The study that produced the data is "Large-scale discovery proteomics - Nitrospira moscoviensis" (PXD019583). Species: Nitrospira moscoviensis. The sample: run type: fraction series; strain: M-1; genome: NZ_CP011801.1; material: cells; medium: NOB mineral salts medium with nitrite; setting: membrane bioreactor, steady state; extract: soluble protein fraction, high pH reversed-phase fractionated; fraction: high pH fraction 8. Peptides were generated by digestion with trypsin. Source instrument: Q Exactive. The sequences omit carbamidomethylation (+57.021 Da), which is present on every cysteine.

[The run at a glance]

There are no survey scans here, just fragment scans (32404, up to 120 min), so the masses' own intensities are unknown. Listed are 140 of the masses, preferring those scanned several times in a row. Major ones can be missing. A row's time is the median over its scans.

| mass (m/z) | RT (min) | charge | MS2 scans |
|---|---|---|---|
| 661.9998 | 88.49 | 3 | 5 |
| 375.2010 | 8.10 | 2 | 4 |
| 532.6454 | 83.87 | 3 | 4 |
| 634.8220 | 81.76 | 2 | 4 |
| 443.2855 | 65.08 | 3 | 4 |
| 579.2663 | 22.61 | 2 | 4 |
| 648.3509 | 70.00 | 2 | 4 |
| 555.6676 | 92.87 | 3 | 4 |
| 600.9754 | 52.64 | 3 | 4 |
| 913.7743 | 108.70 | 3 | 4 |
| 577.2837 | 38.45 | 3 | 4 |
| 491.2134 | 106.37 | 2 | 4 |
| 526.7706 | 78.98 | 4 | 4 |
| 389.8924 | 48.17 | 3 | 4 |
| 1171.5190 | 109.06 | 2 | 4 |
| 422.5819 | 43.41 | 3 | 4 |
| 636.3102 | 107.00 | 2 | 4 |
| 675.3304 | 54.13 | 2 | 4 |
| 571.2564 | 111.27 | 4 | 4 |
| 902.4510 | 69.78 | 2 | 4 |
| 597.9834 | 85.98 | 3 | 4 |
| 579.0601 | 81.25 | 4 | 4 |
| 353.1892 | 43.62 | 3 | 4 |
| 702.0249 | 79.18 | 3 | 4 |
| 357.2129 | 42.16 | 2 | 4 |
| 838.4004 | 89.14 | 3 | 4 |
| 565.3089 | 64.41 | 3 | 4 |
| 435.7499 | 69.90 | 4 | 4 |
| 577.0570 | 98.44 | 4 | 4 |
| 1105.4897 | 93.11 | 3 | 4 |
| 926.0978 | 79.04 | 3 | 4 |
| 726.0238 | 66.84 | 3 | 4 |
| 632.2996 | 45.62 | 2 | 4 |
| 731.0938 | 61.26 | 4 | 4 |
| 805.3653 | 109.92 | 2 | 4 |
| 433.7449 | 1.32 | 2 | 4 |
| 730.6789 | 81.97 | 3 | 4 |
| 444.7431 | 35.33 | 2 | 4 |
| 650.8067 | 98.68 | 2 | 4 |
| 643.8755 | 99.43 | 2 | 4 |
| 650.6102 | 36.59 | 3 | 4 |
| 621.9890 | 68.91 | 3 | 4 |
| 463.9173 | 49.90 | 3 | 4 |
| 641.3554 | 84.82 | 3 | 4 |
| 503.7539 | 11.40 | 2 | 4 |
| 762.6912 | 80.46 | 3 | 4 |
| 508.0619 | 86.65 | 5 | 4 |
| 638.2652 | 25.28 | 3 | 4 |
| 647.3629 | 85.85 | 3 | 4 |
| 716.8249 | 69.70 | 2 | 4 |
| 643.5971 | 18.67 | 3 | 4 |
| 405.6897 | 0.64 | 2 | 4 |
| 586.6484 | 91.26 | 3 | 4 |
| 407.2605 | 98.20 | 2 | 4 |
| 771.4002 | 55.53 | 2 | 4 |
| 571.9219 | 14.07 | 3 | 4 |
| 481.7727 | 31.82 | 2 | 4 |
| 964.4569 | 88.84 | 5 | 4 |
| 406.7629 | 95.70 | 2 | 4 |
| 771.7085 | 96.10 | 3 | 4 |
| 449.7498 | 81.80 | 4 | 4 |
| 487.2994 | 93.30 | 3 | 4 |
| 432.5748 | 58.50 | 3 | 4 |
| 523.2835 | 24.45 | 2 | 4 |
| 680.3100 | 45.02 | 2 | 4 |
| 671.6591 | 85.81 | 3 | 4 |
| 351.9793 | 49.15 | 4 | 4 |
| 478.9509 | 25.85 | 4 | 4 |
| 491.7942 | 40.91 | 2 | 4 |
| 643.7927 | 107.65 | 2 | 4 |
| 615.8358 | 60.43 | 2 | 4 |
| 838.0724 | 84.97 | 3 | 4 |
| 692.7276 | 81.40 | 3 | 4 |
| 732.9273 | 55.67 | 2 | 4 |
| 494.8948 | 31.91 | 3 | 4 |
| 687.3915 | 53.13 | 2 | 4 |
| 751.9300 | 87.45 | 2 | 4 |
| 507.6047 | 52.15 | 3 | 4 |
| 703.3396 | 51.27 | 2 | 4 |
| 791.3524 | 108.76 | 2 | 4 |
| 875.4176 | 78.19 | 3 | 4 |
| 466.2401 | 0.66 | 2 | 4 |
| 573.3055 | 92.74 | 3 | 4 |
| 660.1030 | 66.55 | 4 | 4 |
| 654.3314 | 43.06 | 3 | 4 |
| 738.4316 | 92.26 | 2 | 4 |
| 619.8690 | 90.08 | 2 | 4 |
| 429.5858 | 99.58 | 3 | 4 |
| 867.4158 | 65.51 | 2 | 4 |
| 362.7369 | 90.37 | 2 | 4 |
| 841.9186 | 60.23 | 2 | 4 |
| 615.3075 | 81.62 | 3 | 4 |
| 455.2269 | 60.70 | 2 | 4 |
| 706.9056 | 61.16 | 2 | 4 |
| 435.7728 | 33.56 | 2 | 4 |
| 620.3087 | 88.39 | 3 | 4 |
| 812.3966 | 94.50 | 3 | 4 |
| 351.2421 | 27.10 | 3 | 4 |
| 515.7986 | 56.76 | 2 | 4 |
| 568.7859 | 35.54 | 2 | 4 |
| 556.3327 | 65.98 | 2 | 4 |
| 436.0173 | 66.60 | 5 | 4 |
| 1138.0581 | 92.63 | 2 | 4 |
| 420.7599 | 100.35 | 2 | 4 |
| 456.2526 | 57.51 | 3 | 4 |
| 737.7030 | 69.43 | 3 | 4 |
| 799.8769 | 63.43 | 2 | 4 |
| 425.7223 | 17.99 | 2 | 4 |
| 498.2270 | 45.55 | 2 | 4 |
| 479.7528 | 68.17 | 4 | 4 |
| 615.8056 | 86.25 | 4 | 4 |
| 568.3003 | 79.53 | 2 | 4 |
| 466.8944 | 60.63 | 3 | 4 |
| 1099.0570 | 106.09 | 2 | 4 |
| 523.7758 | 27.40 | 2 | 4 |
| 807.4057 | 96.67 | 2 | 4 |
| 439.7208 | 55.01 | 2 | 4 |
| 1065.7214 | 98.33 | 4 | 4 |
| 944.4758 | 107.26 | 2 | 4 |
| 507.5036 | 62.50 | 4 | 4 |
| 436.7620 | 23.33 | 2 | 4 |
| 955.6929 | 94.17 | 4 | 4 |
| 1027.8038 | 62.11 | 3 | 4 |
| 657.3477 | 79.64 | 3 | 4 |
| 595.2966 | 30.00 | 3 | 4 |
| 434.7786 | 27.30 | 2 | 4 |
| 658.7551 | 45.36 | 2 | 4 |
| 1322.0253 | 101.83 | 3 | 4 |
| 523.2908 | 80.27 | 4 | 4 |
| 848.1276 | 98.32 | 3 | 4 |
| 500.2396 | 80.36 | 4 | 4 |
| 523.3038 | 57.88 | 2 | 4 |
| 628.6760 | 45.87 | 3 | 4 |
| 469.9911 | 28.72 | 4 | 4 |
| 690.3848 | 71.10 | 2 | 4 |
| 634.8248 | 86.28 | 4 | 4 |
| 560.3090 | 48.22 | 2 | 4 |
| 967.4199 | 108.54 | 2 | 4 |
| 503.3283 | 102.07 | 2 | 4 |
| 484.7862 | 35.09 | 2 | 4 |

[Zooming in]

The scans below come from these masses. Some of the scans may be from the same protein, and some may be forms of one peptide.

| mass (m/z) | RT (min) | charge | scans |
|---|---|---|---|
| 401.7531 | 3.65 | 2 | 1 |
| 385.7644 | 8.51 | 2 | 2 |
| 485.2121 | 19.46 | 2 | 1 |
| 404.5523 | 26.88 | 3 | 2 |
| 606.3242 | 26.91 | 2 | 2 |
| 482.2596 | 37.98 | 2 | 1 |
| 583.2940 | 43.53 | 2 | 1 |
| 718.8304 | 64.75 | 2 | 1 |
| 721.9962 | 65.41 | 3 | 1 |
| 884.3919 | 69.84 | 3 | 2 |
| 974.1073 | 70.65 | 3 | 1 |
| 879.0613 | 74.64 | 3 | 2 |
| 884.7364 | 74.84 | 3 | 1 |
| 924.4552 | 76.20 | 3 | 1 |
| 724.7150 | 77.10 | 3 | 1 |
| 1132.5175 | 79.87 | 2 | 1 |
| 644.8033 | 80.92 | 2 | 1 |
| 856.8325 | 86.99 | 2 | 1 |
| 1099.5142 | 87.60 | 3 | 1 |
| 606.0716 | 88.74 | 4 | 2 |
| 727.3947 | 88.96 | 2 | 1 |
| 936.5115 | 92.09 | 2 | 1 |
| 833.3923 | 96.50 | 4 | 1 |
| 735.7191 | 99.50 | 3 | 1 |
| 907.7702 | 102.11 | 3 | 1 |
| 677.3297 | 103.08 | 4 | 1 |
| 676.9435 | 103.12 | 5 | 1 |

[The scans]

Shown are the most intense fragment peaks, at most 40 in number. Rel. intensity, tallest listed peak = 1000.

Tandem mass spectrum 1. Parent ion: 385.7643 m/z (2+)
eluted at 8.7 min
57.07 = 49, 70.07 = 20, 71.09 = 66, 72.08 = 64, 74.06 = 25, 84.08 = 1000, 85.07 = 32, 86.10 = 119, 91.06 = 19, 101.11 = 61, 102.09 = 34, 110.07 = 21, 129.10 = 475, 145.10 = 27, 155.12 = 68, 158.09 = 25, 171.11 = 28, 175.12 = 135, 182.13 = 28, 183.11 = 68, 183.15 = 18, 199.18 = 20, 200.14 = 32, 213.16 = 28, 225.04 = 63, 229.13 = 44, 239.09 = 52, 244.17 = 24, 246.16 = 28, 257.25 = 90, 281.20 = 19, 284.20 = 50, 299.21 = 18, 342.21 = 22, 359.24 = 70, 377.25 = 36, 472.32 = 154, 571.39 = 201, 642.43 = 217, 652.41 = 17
Matched peaks: y1 (175.12), y2 (246.16), y3 (359.24), y4 (472.32), y5 (571.39), y6 (642.43), b2 (200.14), b3 (299.21), y1-NH3 (158.09), y2-NH3 (229.13), y3-NH3 (342.21), b2-H2O (182.13), b2-NH3 (183.11), b3-H2O (281.20), a1 (101.11), parent-NH3(2+) (377.25), internal AVL (284.20), imm V (72.08), imm K-NH3 (84.08), imm L/I (86.10)
Rank 1: KAVLIAR, probability 99%
From: 2-oxoacid:ferredoxin oxidoreductase, beta subunit (forB, A0A0K2G8D4)

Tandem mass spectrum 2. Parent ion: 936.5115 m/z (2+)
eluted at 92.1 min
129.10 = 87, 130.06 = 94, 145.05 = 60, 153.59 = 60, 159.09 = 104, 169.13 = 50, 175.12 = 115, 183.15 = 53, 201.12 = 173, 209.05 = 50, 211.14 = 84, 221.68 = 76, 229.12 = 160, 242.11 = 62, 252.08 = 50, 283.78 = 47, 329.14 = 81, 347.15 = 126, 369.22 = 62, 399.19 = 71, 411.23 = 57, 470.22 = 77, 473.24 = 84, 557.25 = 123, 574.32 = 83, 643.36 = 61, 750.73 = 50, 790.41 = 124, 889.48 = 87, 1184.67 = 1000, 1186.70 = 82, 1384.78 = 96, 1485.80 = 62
Matched peaks: y1 (175.12), y5 (473.24), y8 (790.41), y9 (889.48), y12 (1184.67), y14 (1384.78), b2 (229.12), b4-H2O (399.19), b5-H2O (470.22), b6-H2O (557.25), a2 (201.12), internal IP-CO (183.15), internal IP (211.14), internal PSG (242.11)
Rank 1: DITSASIPVVVFVAPSGGR, probability 90%
From: Membrane-bound serine protease (NITMOv2_0376, A0A0K2G882)

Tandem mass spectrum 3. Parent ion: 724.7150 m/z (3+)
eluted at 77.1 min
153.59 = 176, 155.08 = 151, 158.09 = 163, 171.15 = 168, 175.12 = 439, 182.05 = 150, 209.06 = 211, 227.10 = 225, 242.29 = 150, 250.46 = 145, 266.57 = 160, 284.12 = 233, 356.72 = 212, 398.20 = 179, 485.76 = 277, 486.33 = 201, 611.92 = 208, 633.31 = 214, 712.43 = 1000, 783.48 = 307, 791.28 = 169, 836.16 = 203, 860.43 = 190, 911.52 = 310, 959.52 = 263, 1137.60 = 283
Matched peaks: -
Rank 1: none found

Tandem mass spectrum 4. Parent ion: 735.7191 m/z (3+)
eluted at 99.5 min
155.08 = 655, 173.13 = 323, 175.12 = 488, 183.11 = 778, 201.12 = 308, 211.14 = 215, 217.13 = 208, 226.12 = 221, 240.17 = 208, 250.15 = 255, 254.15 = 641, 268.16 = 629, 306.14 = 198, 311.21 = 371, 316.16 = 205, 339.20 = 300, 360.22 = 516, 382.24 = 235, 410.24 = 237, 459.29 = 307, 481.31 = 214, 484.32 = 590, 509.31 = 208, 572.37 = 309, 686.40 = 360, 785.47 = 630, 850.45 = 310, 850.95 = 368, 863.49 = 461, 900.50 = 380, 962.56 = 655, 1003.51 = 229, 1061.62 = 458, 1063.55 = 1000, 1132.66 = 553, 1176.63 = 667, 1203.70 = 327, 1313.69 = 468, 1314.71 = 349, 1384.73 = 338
Matched peaks: y1 (175.12), y4 (484.32), y6 (686.40), y7 (785.47), y8 (900.50), y9 (1063.55), y10 (1176.63), y11 (1313.69), y12 (1384.73), y15(2+) (850.45), b2 (201.12), b2-H2O (183.11), b3-H2O (254.15), a2 (173.13), internal SAF (306.14), internal PFA (316.16), y15(2+) iso1 (850.95)
Rank 1: LSAFSPFAAHLYDVAMPVLR, probability 99%
From: histidine kinase (NITMOv2_2894, A0A0K2GEB0)
Another precursor seems to contribute: GPLAAVVYQLVGGVK (2+), giving b2 (155.08), b3 (268.16), b4 (339.20), y4 (360.22), b5 (410.24), y5 (459.29), y6 (572.37), y8 (863.49), y9 (962.56), y10 (1061.62), y12 (1203.70)

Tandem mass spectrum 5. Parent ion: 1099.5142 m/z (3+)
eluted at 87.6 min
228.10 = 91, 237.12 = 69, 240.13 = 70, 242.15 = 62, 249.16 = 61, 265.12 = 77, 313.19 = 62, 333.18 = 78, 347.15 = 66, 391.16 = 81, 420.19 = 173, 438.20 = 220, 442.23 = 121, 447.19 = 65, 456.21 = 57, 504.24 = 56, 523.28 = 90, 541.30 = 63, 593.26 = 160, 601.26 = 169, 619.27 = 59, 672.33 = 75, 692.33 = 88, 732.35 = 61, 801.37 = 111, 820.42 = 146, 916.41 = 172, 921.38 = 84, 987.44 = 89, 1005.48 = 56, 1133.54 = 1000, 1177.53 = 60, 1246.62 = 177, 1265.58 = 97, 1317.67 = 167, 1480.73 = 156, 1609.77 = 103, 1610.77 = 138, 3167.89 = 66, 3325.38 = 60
Matched peaks: y3 (333.18), y5 (593.26), y6 (692.33), y7 (820.42), y10 (1133.54), y11 (1246.62), y12 (1317.67), y13 (1480.73), y14 (1609.77), y22-NH3(2+) (1265.58), b5-H2O (456.21), b6-H2O (619.27), b7-H2O (732.35), internal TY-CO (237.12), internal IQ (242.15), internal TY (265.12), internal IQA (313.19), internal PTDK (442.23), internal PTDKV (541.30), y14 iso1 (1610.77)
Rank 1: EVGSTYIQAYTSCNIEYAIPTDKVMEDAK, probability 90%
From: 2-oxoacid:ferredoxin oxidoreductase, beta subunit (forB, A0A0K2G8D4)

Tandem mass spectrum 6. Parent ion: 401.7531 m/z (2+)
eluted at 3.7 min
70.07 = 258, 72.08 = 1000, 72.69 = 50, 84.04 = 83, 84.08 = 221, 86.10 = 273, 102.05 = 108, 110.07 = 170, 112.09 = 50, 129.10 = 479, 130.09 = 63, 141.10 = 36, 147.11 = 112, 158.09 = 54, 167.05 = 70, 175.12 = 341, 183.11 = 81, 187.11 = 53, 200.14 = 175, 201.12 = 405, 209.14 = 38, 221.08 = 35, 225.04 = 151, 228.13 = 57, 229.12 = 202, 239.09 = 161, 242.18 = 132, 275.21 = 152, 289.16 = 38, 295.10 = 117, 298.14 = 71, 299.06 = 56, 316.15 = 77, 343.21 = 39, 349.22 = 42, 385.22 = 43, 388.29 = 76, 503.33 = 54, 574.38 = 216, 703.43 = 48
Matched peaks: y1 (147.11), y2 (275.21), y3 (388.29), y5 (574.38), y6 (703.43), b2 (229.12), b3 (316.15), y1-H2O (129.10), y1-NH3 (130.09), y6-H2O(2+) (343.21), b3-H2O (298.14), a2 (201.12), internal SV (187.11), internal IK (242.18), imm V (72.08), imm E-H2O (84.04), imm K-NH3 (84.08), imm L/I (86.10), imm E (102.05)
Rank 1: VESVIKK, probability 99%
From: 2-oxoacid:ferredoxin oxidoreductase, beta subunit (forB, A0A0K2G8D4)

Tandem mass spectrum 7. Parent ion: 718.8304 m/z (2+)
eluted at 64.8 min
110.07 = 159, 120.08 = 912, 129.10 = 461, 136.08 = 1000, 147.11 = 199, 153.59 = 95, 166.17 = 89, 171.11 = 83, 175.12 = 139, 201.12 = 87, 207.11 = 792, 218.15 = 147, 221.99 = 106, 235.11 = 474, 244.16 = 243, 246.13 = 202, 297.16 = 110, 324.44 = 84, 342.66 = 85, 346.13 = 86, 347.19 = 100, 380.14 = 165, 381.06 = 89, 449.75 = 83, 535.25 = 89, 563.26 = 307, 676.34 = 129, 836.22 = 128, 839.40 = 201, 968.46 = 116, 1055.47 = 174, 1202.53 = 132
Matched peaks: y1 (147.11), y2 (218.15), y3 (347.19), y5 (563.26), y6 (676.34), y7 (839.40), y8 (968.46), y9 (1055.47), y10 (1202.53), b2 (235.11), y1-H2O (129.10), y2-NH3 (201.12), a2 (207.11), internal SEY (380.14), imm F (120.08), imm Y (136.08)
Rank 1: YAFSEYISEEAK, probability 99%
From: 2-oxoacid:ferredoxin oxidoreductase, beta subunit (forB, A0A0K2G8D4)

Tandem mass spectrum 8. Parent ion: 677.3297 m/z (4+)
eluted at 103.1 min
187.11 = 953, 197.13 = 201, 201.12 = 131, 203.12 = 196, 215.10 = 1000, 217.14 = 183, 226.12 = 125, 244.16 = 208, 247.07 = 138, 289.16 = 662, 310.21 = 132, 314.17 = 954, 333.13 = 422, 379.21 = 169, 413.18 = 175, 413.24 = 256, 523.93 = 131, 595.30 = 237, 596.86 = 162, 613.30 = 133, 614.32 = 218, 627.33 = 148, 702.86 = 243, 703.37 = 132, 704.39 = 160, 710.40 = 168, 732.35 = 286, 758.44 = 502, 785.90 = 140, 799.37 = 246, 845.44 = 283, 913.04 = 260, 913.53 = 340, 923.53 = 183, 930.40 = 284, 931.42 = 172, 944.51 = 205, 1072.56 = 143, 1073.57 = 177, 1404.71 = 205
Matched peaks: y4 (595.30), y5 (732.35), y6 (845.44), y7 (944.51), y8 (1072.56), y11 (1404.71), y11(2+) (702.86), b2 (215.10), b3 (314.17), b4 (413.24), a2 (187.11), y8 iso1 (1073.57)
Rank 1: DVVVMAGDGGTADIGFQQVLHSWFR isolated at M+1, probability 90%
From: 2-oxoacid:ferredoxin oxidoreductase, beta subunit (forB, A0A0K2G8D4)

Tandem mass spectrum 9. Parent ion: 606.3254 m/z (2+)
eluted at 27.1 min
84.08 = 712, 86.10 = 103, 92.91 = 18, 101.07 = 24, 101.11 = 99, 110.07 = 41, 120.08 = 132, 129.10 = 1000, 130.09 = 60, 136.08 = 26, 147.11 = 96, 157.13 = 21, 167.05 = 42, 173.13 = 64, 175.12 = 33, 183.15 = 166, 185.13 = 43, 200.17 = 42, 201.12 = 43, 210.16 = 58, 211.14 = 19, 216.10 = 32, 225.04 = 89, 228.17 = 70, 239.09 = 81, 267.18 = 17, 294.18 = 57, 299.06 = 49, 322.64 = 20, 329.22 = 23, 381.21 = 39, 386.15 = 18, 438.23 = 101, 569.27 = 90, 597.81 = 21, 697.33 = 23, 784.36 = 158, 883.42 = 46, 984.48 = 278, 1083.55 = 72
Matched peaks: y1 (147.11), y2 (294.18), y3 (381.21), y4 (438.23), y5 (569.27), y6 (697.33), y7 (784.36), y8 (883.42), y9 (984.48), y10 (1083.55), b2 (228.17), b3 (329.22), y1-H2O (129.10), y1-NH3 (130.09), b2-H2O (210.16), b2-NH3 (211.14), a1 (101.11), a2 (200.17), parent-NH3(2+) (597.81), imm K-NH3 (84.08), imm Q (101.07), imm F (120.08)
Rank 1: KVTVSQMGSFK, probability 99%
From: 2-oxoacid:ferredoxin oxidoreductase, beta subunit (forB, A0A0K2G8D4)

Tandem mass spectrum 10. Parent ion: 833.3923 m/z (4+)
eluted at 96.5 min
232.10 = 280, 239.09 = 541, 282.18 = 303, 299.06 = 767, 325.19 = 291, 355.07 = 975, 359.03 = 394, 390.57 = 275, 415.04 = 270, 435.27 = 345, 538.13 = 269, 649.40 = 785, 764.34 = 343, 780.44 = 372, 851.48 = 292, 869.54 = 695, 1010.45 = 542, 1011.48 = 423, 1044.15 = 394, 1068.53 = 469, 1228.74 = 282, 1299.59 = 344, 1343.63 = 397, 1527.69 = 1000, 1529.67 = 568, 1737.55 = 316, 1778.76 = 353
Matched peaks: y3 (435.27), y5 (649.40), y6 (780.44), y7 (851.48), y9 (1068.53), y11 (1299.59), y13 (1527.69), y26(3+) (1010.45), b3-H2O (282.18)
Rank 1: VTVSQMGSFKEVLEEHPMCAGCAMTLFIR isolated at M+2, probability 80%; alternatively VTVSQ[+0.9840]MGSFKEVLEEHPMCAGCAMTLFIR isolated at M+1, probability 10%
From: 2-oxoacid:ferredoxin oxidoreductase, beta subunit (forB, A0A0K2G8D4)

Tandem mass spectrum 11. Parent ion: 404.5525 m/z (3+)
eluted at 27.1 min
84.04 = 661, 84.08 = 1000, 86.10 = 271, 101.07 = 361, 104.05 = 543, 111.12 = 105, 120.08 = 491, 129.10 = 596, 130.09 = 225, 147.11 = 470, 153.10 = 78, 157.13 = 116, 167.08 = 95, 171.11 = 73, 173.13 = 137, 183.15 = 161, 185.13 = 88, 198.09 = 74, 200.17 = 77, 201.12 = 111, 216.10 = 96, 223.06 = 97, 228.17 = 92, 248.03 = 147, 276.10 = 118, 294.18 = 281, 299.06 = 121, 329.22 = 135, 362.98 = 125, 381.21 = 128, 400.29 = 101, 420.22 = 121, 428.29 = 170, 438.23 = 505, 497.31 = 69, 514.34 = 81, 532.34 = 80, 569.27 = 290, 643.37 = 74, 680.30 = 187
Same neutral mass as scan 9, at another charge and at about the same time. The peaks in common include that scan's b2, b3, y1, y2, y3, y4 and y5.
Matched peaks: y1 (147.11), y2 (294.18), y3 (381.21), y4 (438.23), y5 (569.27), b2 (228.17), b3 (329.22), b4 (428.29), b6 (643.37), y1-H2O (129.10), y1-NH3 (130.09), y4-H2O (420.22), y6-NH3 (680.30), b5-H2O (497.31), a2 (200.17), a4 (400.29), internal VT-CO (173.13), internal SQ-H2O (198.09), internal VT (201.12), internal SQ (216.10), internal MGS (276.10), imm Q-NH3 (84.04), imm K-NH3 (84.08), imm Q (101.07), imm M (104.05), imm F (120.08)
Rank 1: KVTVSQMGSFK, probability 99%
From: 2-oxoacid:ferredoxin oxidoreductase, beta subunit (forB, A0A0K2G8D4)

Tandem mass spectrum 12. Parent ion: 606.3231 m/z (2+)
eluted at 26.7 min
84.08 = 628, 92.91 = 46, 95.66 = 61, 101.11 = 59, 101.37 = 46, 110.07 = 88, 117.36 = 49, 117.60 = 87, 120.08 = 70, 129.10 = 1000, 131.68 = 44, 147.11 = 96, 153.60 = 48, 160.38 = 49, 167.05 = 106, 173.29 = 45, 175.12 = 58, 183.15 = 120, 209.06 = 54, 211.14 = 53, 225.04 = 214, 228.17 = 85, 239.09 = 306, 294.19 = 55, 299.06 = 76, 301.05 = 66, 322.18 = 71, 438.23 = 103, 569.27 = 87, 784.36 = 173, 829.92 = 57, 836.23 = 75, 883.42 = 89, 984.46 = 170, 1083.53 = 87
The same neutral mass as scan 11, at another charge and at about the same time. The peaks in common include scan 11's b2, y1, y2, y4 and y5.
Matched peaks: y1 (147.11), y2 (294.19), y4 (438.23), y5 (569.27), y7 (784.36), y8 (883.42), y9 (984.46), y10 (1083.53), b2 (228.17), b6(2+) (322.18), y1-H2O (129.10), b2-NH3 (211.14), a1 (101.11), imm K-NH3 (84.08), imm F (120.08)
Rank 1: KVTVSQMGSFK, probability 99%
From: 2-oxoacid:ferredoxin oxidoreductase, beta subunit (forB, A0A0K2G8D4)

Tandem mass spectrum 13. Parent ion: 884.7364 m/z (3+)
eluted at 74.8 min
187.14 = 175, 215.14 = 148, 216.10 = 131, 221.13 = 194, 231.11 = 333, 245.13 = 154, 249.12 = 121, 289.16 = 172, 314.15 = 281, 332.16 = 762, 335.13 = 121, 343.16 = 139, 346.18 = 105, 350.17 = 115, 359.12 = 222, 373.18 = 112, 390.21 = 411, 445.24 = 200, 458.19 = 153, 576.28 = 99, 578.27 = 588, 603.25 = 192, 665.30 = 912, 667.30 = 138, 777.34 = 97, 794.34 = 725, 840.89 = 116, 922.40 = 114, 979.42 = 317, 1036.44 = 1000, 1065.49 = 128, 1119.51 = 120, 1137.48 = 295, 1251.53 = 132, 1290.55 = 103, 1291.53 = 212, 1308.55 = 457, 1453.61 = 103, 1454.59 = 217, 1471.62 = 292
Matched peaks: y2 (289.16), y3 (390.21), y5 (578.27), y6 (665.30), y7 (794.34), y8 (922.40), y9 (979.42), y10 (1036.44), y11 (1137.48), y12 (1251.53), y13 (1308.55), y14 (1471.62), b2 (249.12), b3 (350.17), y3-NH3 (373.18), y13-H2O (1290.55), y13-NH3 (1291.53), y14-H2O (1453.61), y14-NH3 (1454.59), y15-NH3(2+) (777.34), b2-H2O (231.11), b3-H2O (332.16), b4-H2O (445.24), a2 (221.13), internal TI-CO (187.14), internal TI (215.14), internal NT (216.10), internal YGN (335.13), internal LDN (343.16), internal DNE (359.12), internal DNEV (458.19)
Rank 1: FTTIM[+15.9949]LDNEVYGNTGGQESGMTNR isolated at M+1, probability 85%; alternatively FTTIM[+15.9949]LDN[+0.9840]EVYGNTGGQESGMTNR, probability 5%
From: 2-oxoacid:ferredoxin oxidoreductase, beta subunit (forB, A0A0K2G8D4)

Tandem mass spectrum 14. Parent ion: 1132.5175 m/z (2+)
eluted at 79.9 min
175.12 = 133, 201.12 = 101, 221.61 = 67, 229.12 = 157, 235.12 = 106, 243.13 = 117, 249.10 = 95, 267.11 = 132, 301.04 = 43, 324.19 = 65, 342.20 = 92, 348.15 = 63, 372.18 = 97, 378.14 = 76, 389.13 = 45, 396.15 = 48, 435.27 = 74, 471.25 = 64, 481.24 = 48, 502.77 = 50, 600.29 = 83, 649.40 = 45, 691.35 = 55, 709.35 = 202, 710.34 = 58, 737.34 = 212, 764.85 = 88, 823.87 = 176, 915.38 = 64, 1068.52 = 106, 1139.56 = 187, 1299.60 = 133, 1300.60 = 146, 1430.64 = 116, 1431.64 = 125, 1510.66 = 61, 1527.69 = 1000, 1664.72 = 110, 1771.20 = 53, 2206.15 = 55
Matched peaks: y1 (175.12), y3 (435.27), y5 (649.40), y9 (1068.52), y10 (1139.56), y11 (1299.60), y12 (1430.64), y13 (1527.69), y14 (1664.72), b2 (229.12), b3 (342.20), b4 (471.25), b5 (600.29), b6 (737.34), b16(2+) (915.38), y13-NH3 (1510.66), y14-H2O(2+) (823.87), b3-H2O (324.19), a2 (201.12), a6 (709.35), internal HP (235.12), internal LE (243.13), internal EH-H2O (249.10), internal EH (267.11), internal EEH-H2O (378.14), internal EEH (396.15), y11 iso1 (1300.60), y12 iso1 (1431.64)
Rank 1: EVLEEHPMCAGCAMTLFIR, probability 99%
From: 2-oxoacid:ferredoxin oxidoreductase, beta subunit (forB, A0A0K2G8D4)

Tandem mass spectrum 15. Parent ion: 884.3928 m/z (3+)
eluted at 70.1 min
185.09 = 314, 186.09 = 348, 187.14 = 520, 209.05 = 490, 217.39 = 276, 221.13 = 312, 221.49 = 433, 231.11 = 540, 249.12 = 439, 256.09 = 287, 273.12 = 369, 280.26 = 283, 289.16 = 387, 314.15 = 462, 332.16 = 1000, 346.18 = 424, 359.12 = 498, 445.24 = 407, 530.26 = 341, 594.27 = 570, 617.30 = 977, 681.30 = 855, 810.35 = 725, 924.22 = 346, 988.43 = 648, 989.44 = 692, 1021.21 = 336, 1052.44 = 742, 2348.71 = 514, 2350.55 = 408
Matched peaks: y2 (289.16), y5 (594.27), y6 (681.30), y7 (810.35), y10 (1052.44), b2 (249.12), y5-CH4SO (530.26), y6-CH4SO (617.30), b2-H2O (231.11), b3-H2O (332.16), b4-H2O (445.24), a2 (221.13), internal GQ (186.09), internal GNT (273.12), internal TIM (346.18), internal DNE (359.12)
Rank 1: FTTIMLDNEVYGNTGGQESGM[+15.9949]TNR, probability 90%
From: 2-oxoacid:ferredoxin oxidoreductase, beta subunit (forB, A0A0K2G8D4)

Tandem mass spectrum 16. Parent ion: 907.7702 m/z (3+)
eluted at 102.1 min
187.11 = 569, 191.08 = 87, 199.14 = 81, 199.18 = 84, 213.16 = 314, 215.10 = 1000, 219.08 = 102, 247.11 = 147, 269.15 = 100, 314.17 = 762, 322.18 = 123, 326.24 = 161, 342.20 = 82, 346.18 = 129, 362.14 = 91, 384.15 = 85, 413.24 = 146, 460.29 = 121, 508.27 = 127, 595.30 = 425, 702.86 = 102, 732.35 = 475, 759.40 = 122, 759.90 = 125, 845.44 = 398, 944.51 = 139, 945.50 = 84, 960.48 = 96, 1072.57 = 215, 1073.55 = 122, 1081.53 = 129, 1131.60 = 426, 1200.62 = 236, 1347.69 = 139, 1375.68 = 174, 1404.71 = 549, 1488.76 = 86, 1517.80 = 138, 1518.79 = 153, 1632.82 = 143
Matched peaks: y2 (322.18), y3 (508.27), y4 (595.30), y5 (732.35), y6 (845.44), y7 (944.51), y8 (1072.57), y9 (1200.62), y10 (1347.69), y11 (1404.71), y11(2+) (702.86), y12 (1517.80), y12(2+) (759.40), y13 (1632.82), y20(2+) (1081.53), b2 (215.10), b3 (314.17), b4 (413.24), a2 (187.11), internal M[+15.9949]A-CO (191.08), internal VV (199.14), internal M[+15.9949]A (219.08), internal VM[+15.9949] (247.11), internal VVM[+15.9949] (346.18), y12(2+) iso1 (759.90)
Rank 1: DVVVM[+15.9949]AGDGGTADIGFQQVLHSWFR, probability 99%
From: 2-oxoacid:ferredoxin oxidoreductase, beta subunit (forB, A0A0K2G8D4)
Another precursor seems to contribute: VLLLDEPFAQIDALTR (2+), giving b2 (213.16), b3 (326.24), y4 (460.29), y10 (1131.60), y12 (1375.68), y13 (1488.76)

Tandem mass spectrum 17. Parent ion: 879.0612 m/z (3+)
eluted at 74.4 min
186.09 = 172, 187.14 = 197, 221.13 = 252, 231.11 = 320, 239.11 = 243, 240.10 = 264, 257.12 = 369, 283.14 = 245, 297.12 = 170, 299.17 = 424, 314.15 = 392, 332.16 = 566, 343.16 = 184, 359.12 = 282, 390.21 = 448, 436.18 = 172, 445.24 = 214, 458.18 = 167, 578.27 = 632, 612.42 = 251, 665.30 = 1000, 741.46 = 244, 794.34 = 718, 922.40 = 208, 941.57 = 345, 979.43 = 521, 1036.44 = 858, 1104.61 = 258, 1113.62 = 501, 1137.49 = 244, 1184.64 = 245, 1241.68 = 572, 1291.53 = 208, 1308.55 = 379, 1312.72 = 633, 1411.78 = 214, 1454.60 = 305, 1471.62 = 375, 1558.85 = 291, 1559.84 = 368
Compared with scan 15, this peptide measures about 15.99 Da lighter. Moved by the same mass: that scan's y5 to 578.27, y6 to 665.30, y7 to 794.34, y10 to 1036.44.
Matched peaks: y3 (390.21), y5 (578.27), y6 (665.30), y7 (794.34), y8 (922.40), y9 (979.43), y10 (1036.44), y11 (1137.49), y13 (1308.55), y14 (1471.62), y13-NH3 (1291.53), y14-NH3 (1454.60), b2-H2O (231.11), b3-H2O (332.16), b4-H2O (445.24), a2 (221.13), internal GQ (186.09), internal LDN (343.16), internal DNE (359.12), internal YGNT (436.18), internal DNEV (458.18)
Rank 1: FTTIMLDNEVYGNTGGQESGMTNR, probability 90%
From: 2-oxoacid:ferredoxin oxidoreductase, beta subunit (forB, A0A0K2G8D4)
Another precursor seems to contribute: AVQQGPQGPIVFVAGAGDTVEIRPVK (3+), giving b3 (299.17), y5 (612.42), y6 (741.46), y8 (941.57), y10 (1113.62), y12 (1241.68), y13 (1312.72), y14 (1411.78), y15 (1558.85)

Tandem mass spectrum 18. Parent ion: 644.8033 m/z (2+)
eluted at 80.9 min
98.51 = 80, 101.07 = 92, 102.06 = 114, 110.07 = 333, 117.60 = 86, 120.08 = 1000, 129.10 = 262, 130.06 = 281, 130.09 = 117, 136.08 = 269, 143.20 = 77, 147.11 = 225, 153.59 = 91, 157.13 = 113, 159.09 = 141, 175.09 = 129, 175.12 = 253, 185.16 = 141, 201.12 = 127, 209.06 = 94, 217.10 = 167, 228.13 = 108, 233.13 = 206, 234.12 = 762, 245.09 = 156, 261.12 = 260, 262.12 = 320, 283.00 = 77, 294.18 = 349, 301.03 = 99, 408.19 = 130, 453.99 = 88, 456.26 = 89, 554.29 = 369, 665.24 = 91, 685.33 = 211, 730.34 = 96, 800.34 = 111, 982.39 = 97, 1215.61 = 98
Matched peaks: y1 (147.11), y2 (294.18), y4 (554.29), y5 (685.33), b2 (262.12), y1-H2O (129.10), y1-NH3 (130.09), b2-NH3 (245.09), a2 (234.12), internal NL (228.13), internal PY-CO (233.13), internal PY (261.12), internal PYF (408.19), imm F (120.08), imm Y (136.08)
Rank 1: NFNLDMPYFK, probability 99%
From: 6-carboxy-5,6,7,8-tetrahydropterin synthase (NITMOv2_4338, A0A0K2GIL9)

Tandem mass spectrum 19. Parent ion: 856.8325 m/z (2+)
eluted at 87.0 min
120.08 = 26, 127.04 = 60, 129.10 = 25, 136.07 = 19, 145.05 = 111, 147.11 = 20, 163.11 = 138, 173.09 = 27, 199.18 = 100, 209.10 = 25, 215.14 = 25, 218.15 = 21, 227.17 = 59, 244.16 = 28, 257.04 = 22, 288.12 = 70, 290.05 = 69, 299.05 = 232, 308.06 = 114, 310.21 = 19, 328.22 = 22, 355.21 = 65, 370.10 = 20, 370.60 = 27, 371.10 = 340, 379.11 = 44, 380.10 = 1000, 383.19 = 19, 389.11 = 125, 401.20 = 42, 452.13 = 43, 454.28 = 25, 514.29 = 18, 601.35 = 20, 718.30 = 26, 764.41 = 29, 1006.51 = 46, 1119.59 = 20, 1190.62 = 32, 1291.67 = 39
Matched peaks: -
Rank 1: no peptide assigned

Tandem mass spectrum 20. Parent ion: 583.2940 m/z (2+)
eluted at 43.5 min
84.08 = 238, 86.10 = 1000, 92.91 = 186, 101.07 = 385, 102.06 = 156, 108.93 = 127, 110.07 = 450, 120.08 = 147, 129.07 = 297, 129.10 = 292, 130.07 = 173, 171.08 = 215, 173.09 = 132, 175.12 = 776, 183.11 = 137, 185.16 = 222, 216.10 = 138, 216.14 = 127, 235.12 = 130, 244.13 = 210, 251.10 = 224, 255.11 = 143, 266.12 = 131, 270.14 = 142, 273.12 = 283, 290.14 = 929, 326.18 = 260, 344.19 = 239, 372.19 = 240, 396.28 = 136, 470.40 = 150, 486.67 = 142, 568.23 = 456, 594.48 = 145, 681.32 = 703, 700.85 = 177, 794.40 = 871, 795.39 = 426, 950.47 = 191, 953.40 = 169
Matched peaks: y1 (175.12), y2 (290.14), y4 (568.23), y5 (681.32), y6 (794.40), b2 (129.07), b3 (216.10), b4 (273.12), b5 (372.19), b4-H2O (255.11), a2 (101.07), a5 (344.19), internal SGV (244.13), imm L/I (86.10)
Rank 1: GASGVLLYDDR, probability 99%
From: Regulator of SigK (NITMOv2_2458, A0A0K2GD38)

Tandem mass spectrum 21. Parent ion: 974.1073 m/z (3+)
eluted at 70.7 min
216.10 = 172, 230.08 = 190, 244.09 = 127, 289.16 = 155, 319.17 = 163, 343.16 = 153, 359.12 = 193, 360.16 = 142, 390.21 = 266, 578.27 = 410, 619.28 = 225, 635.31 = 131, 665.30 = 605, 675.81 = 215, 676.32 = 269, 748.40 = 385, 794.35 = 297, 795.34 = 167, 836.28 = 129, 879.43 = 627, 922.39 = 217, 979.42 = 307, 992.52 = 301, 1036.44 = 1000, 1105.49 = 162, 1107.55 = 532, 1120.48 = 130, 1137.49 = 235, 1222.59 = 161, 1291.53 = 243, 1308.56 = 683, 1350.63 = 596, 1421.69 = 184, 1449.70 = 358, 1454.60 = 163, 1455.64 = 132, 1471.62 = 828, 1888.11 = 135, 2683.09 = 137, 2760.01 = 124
Relative to scan 17, the neutral mass is about 285.14 Da heavier. Shared peaks include scan 17's y6, y7, y8, y9, y10, y11, y13 and y14.
Matched peaks: y2 (289.16), y3 (390.21), y5 (578.27), y6 (665.30), y7 (794.35), y8 (922.39), y9 (979.42), y10 (1036.44), y11 (1137.49), y13 (1308.56), y14 (1471.62), b5 (635.31), b6 (748.40), b7 (879.43), b8 (992.52), b9 (1107.55), b11 (1350.63), b11(2+) (675.81), b12 (1449.70), y11-NH3 (1120.48), y13-NH3 (1291.53), y14-NH3 (1454.60), internal NT (216.10), internal DN (230.08), internal NE (244.09), internal LDN (343.16), internal DNE (359.12), internal MLD (360.16), b11(2+) iso1 (676.32)
Rank 1: ERFTTIMLDNEVYGNTGGQESGMTNR, probability 98%
From: 2-oxoacid:ferredoxin oxidoreductase, beta subunit (forB, A0A0K2G8D4)

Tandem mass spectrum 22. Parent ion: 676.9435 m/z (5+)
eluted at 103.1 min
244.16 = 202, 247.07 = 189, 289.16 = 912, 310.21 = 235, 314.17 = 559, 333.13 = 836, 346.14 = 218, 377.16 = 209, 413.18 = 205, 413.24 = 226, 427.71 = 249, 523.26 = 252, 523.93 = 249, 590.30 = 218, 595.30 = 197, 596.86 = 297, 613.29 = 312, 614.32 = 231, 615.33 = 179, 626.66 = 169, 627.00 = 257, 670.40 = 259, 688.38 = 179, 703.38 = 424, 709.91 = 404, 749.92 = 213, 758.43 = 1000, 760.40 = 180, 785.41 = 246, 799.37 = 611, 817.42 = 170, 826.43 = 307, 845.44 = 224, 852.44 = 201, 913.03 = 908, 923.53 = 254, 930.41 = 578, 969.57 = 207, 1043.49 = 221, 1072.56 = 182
Matched peaks: y4 (595.30), y6 (845.44), y8 (1072.56), y14(2+) (852.44)
Rank 1: FGDKPKDVVVMAGDGGTADIGFQQVLHSWFR isolated at M+3, probability 50%
From: 2-oxoacid:ferredoxin oxidoreductase, beta subunit (forB, A0A0K2G8D4), if the peptide is right

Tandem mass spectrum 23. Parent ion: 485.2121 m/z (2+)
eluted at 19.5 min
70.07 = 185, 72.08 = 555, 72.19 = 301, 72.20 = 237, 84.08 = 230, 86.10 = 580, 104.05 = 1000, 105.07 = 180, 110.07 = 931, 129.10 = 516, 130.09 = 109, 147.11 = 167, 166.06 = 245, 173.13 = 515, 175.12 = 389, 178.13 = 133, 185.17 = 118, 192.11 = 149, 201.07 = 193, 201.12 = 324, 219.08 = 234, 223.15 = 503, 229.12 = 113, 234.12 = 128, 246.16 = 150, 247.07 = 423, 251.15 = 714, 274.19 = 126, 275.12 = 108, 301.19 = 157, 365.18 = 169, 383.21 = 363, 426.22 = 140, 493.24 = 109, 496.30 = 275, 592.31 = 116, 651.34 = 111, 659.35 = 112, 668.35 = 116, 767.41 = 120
Matched peaks: y1 (147.11), y3 (365.18), y4 (493.24), y5 (592.31), b2 (247.07), y1-H2O (129.10), y1-NH3 (130.09), y2-NH3 (201.12), y3-CH4SO (301.19), a2 (219.08), imm V (72.08), imm K-NH3 (84.08), imm M (104.05)
Rank 1: MDMVQM[+15.9949]AK, probability 99%
From: 2-oxoacid:ferredoxin oxidoreductase, beta subunit (forB, A0A0K2G8D4)

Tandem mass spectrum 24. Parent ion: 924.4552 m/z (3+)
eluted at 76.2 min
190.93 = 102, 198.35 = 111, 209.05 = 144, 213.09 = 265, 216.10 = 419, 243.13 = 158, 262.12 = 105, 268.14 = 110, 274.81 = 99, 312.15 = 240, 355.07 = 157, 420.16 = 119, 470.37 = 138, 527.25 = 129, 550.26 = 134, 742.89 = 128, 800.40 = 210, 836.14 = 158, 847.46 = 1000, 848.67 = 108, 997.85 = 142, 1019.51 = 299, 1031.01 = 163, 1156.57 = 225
Matched peaks: -
Rank 1: unassigned

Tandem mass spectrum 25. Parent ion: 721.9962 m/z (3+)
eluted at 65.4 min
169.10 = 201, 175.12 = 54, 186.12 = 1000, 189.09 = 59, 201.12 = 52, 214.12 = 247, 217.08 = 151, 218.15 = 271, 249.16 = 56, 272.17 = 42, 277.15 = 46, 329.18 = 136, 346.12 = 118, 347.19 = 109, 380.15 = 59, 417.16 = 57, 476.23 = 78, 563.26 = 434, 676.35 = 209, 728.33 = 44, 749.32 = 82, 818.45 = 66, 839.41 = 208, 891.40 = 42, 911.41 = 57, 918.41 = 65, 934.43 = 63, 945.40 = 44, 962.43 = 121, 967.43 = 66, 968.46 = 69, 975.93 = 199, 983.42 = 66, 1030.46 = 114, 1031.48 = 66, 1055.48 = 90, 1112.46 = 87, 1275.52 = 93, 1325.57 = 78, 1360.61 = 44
Compared with scan 7, the neutral mass is about 727.32 Da heavier. The peaks in common include that scan's y2, y3, y5, y6, y7, y8 and y9. Shifted by that mass: that scan's b2 to 962.43 (b8 here).
Matched peaks: y2 (218.15), y3 (347.19), y4 (476.23), y5 (563.26), y6 (676.35), y7 (839.41), y8 (968.46), y9 (1055.48), y15(2+) (911.41), y16(2+) (975.93), b2 (214.12), b6 (728.33), b7 (891.40), b8 (962.43), b11 (1325.57), y2-NH3 (201.12), y3-H2O (329.18), y16-NH3(2+) (967.43), b8-NH3 (945.40), a2 (186.12), a8 (934.43), internal SE-CO (189.09), internal SE (217.08), internal YI-CO (249.16), internal YI (277.15), internal SEE (346.12), internal SEY (380.15), internal SEEA (417.16)
Rank 1: NVENDRYAFSEYISEEAK, probability 99%
From: 2-oxoacid:ferredoxin oxidoreductase, beta subunit (forB, A0A0K2G8D4)

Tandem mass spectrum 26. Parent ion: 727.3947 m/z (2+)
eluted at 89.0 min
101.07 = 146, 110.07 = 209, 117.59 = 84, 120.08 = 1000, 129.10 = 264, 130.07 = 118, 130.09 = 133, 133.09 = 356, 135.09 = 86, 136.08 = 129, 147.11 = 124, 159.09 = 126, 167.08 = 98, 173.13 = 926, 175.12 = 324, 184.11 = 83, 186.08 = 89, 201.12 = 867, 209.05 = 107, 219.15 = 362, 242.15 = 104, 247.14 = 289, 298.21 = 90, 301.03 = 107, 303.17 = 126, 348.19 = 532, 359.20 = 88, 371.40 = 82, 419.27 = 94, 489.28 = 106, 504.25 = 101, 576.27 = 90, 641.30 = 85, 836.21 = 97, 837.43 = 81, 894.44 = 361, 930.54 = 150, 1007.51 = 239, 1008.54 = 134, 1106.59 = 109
Matched peaks: y1 (147.11), y4 (489.28), y8 (894.44), y10 (1106.59), b2 (201.12), b3 (348.19), y1-H2O (129.10), y1-NH3 (130.09), a2 (173.13), internal VF-CO (219.15), internal VF (247.14), imm F (120.08), imm W (159.09)
Rank 1: TVFVIGSFNGWVK, probability 99%
From: Putative Glycosyl hydrolase, family 13 (NITMOv2_1022, A0A0K2G9C5)

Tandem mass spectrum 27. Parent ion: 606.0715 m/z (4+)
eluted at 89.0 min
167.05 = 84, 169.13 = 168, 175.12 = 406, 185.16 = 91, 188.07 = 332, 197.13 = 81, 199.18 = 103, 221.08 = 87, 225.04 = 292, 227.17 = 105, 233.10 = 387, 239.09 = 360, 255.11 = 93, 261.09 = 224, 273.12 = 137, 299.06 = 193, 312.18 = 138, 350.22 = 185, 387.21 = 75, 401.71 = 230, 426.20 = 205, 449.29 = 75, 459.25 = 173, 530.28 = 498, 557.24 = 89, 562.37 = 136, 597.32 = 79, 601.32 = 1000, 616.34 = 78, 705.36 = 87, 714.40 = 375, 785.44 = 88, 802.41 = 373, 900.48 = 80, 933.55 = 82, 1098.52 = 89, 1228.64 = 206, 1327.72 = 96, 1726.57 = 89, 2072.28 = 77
Matched peaks: y1 (175.12), y2 (312.18), y3 (459.25), y4 (530.28), y5 (601.32), y6 (714.40), y7 (785.44), y11 (1228.64), b2 (261.09), b11(2+) (597.32), y10-NH3 (1098.52), a2 (233.10), internal GSQ-H2O (255.11), internal GSQ (273.12), internal VLH (350.22), internal VLHV (449.29)
Rank 1: MEGSQVLVLHVIDTNALAAFHR, probability 90%
From: Putative Universal stress protein (NITMOv2_3830, A0A0K2GH90)

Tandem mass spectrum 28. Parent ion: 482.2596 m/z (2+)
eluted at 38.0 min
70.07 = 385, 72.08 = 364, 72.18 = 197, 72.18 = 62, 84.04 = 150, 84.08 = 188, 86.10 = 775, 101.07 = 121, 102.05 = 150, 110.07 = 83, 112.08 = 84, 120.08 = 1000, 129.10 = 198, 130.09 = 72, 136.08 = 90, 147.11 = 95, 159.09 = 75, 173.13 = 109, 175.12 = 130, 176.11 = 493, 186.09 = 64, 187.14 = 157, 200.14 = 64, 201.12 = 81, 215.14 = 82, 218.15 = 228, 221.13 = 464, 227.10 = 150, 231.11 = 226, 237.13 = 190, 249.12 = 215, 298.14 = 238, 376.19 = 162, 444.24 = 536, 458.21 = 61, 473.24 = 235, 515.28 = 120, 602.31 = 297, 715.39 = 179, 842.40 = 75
Matched peaks: y1 (147.11), y2 (218.15), y4 (444.24), y5 (515.28), y6 (602.31), y7 (715.39), b2 (249.12), y1-H2O (129.10), y1-NH3 (130.09), y2-H2O (200.14), y2-NH3 (201.12), b2-H2O (231.11), a2 (221.13), internal TL-CO (187.14), internal TL (215.14), internal PE (227.10), internal APE (298.14), imm P (70.07), imm E-H2O (84.04), imm K-NH3 (84.08), imm L/I (86.10), imm E (102.05), imm F (120.08)
Rank 1: FTLSAPEAK, probability 99%
From: Putative Glycosyl hydrolase, family 13 (NITMOv2_1022, A0A0K2G9C5)

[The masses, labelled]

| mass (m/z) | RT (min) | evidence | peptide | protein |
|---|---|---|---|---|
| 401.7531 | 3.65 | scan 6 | VESVIKK | forB |
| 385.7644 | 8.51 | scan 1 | KAVLIAR | forB |
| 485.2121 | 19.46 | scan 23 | MDMVQM[+15.9949]AK | forB |
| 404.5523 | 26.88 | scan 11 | KVTVSQMGSFK | forB |
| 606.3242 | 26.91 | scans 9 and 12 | KVTVSQMGSFK | forB |
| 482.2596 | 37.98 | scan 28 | FTLSAPEAK | Putative Glycosyl hydrolase, family 13 (A0A0K2G9C5) |
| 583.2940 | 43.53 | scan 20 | GASGVLLYDDR | Regulator of SigK (A0A0K2GD38) |
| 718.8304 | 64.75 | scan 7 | YAFSEYISEEAK | forB |
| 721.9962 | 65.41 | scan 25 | NVENDRYAFSEYISEEAK | forB |
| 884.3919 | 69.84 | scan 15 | FTTIMLDNEVYGNTGGQESGM[+15.9949]TNR | forB |
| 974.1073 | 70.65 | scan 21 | ERFTTIMLDNEVYGNTGGQESGMTNR | forB |
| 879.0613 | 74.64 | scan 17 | FTTIMLDNEVYGNTGGQESGMTNR | forB |
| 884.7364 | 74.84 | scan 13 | FTTIM[+15.9949]LDNEVYGNTGGQESGMTNR isolated at M+1 | forB |
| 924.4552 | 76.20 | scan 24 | unknown | - |
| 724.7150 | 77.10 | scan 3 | unknown | - |
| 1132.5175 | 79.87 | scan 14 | EVLEEHPMCAGCAMTLFIR | forB |
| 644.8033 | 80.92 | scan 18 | NFNLDMPYFK | 6-carboxy-5,6,7,8-tetrahydropterin synthase (A0A0K2GIL9) |
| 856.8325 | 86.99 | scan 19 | unknown | - |
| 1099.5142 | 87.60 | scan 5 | EVGSTYIQAYTSCNIEYAIPTDKVMEDAK | forB |
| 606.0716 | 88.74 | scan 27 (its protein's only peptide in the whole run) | MEGSQVLVLHVIDTNALAAFHR | Putative Universal stress protein (A0A0K2GH90) (rests on one peptide) |
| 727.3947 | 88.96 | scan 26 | TVFVIGSFNGWVK | Putative Glycosyl hydrolase, family 13 (A0A0K2G9C5) |
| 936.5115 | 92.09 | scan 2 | DITSASIPVVVFVAPSGGR | Membrane-bound serine protease (A0A0K2G882) |
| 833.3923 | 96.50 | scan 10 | VTVSQMGSFKEVLEEHPMCAGCAMTLFIR isolated at M+2 (uncertain) | forB |
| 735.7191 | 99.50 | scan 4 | LSAFSPFAAHLYDVAMPVLR | histidine kinase (A0A0K2GEB0) |
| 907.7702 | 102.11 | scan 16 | DVVVM[+15.9949]AGDGGTADIGFQQVLHSWFR | forB |
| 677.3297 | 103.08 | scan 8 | DVVVMAGDGGTADIGFQQVLHSWFR isolated at M+1 | forB |
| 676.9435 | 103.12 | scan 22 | FGDKPKDVVVMAGDGGTADIGFQQVLHSWFR isolated at M+3 (only a guess) | forB, if the peptide is right |

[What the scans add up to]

- Scans 1, 5, 6, 7, 8, 9, 10, 11, 12, 13, 14, 15, 16, 17, 21, 23 and 25: 12 peptides of 2-oxoacid:ferredoxin oxidoreductase, beta subunit (forB, A0A0K2G8D4). These scans cover residues 32-61, 122-146, 148-173, 189-196 and 214-273 of its 299 residues. Scan 22 may belong here too.
- Scans 26 and 28: 2 peptides of Putative Glycosyl hydrolase, family 13 (NITMOv2_1022, A0A0K2G9C5). These scans cover residues 43-64 of its 124 residues.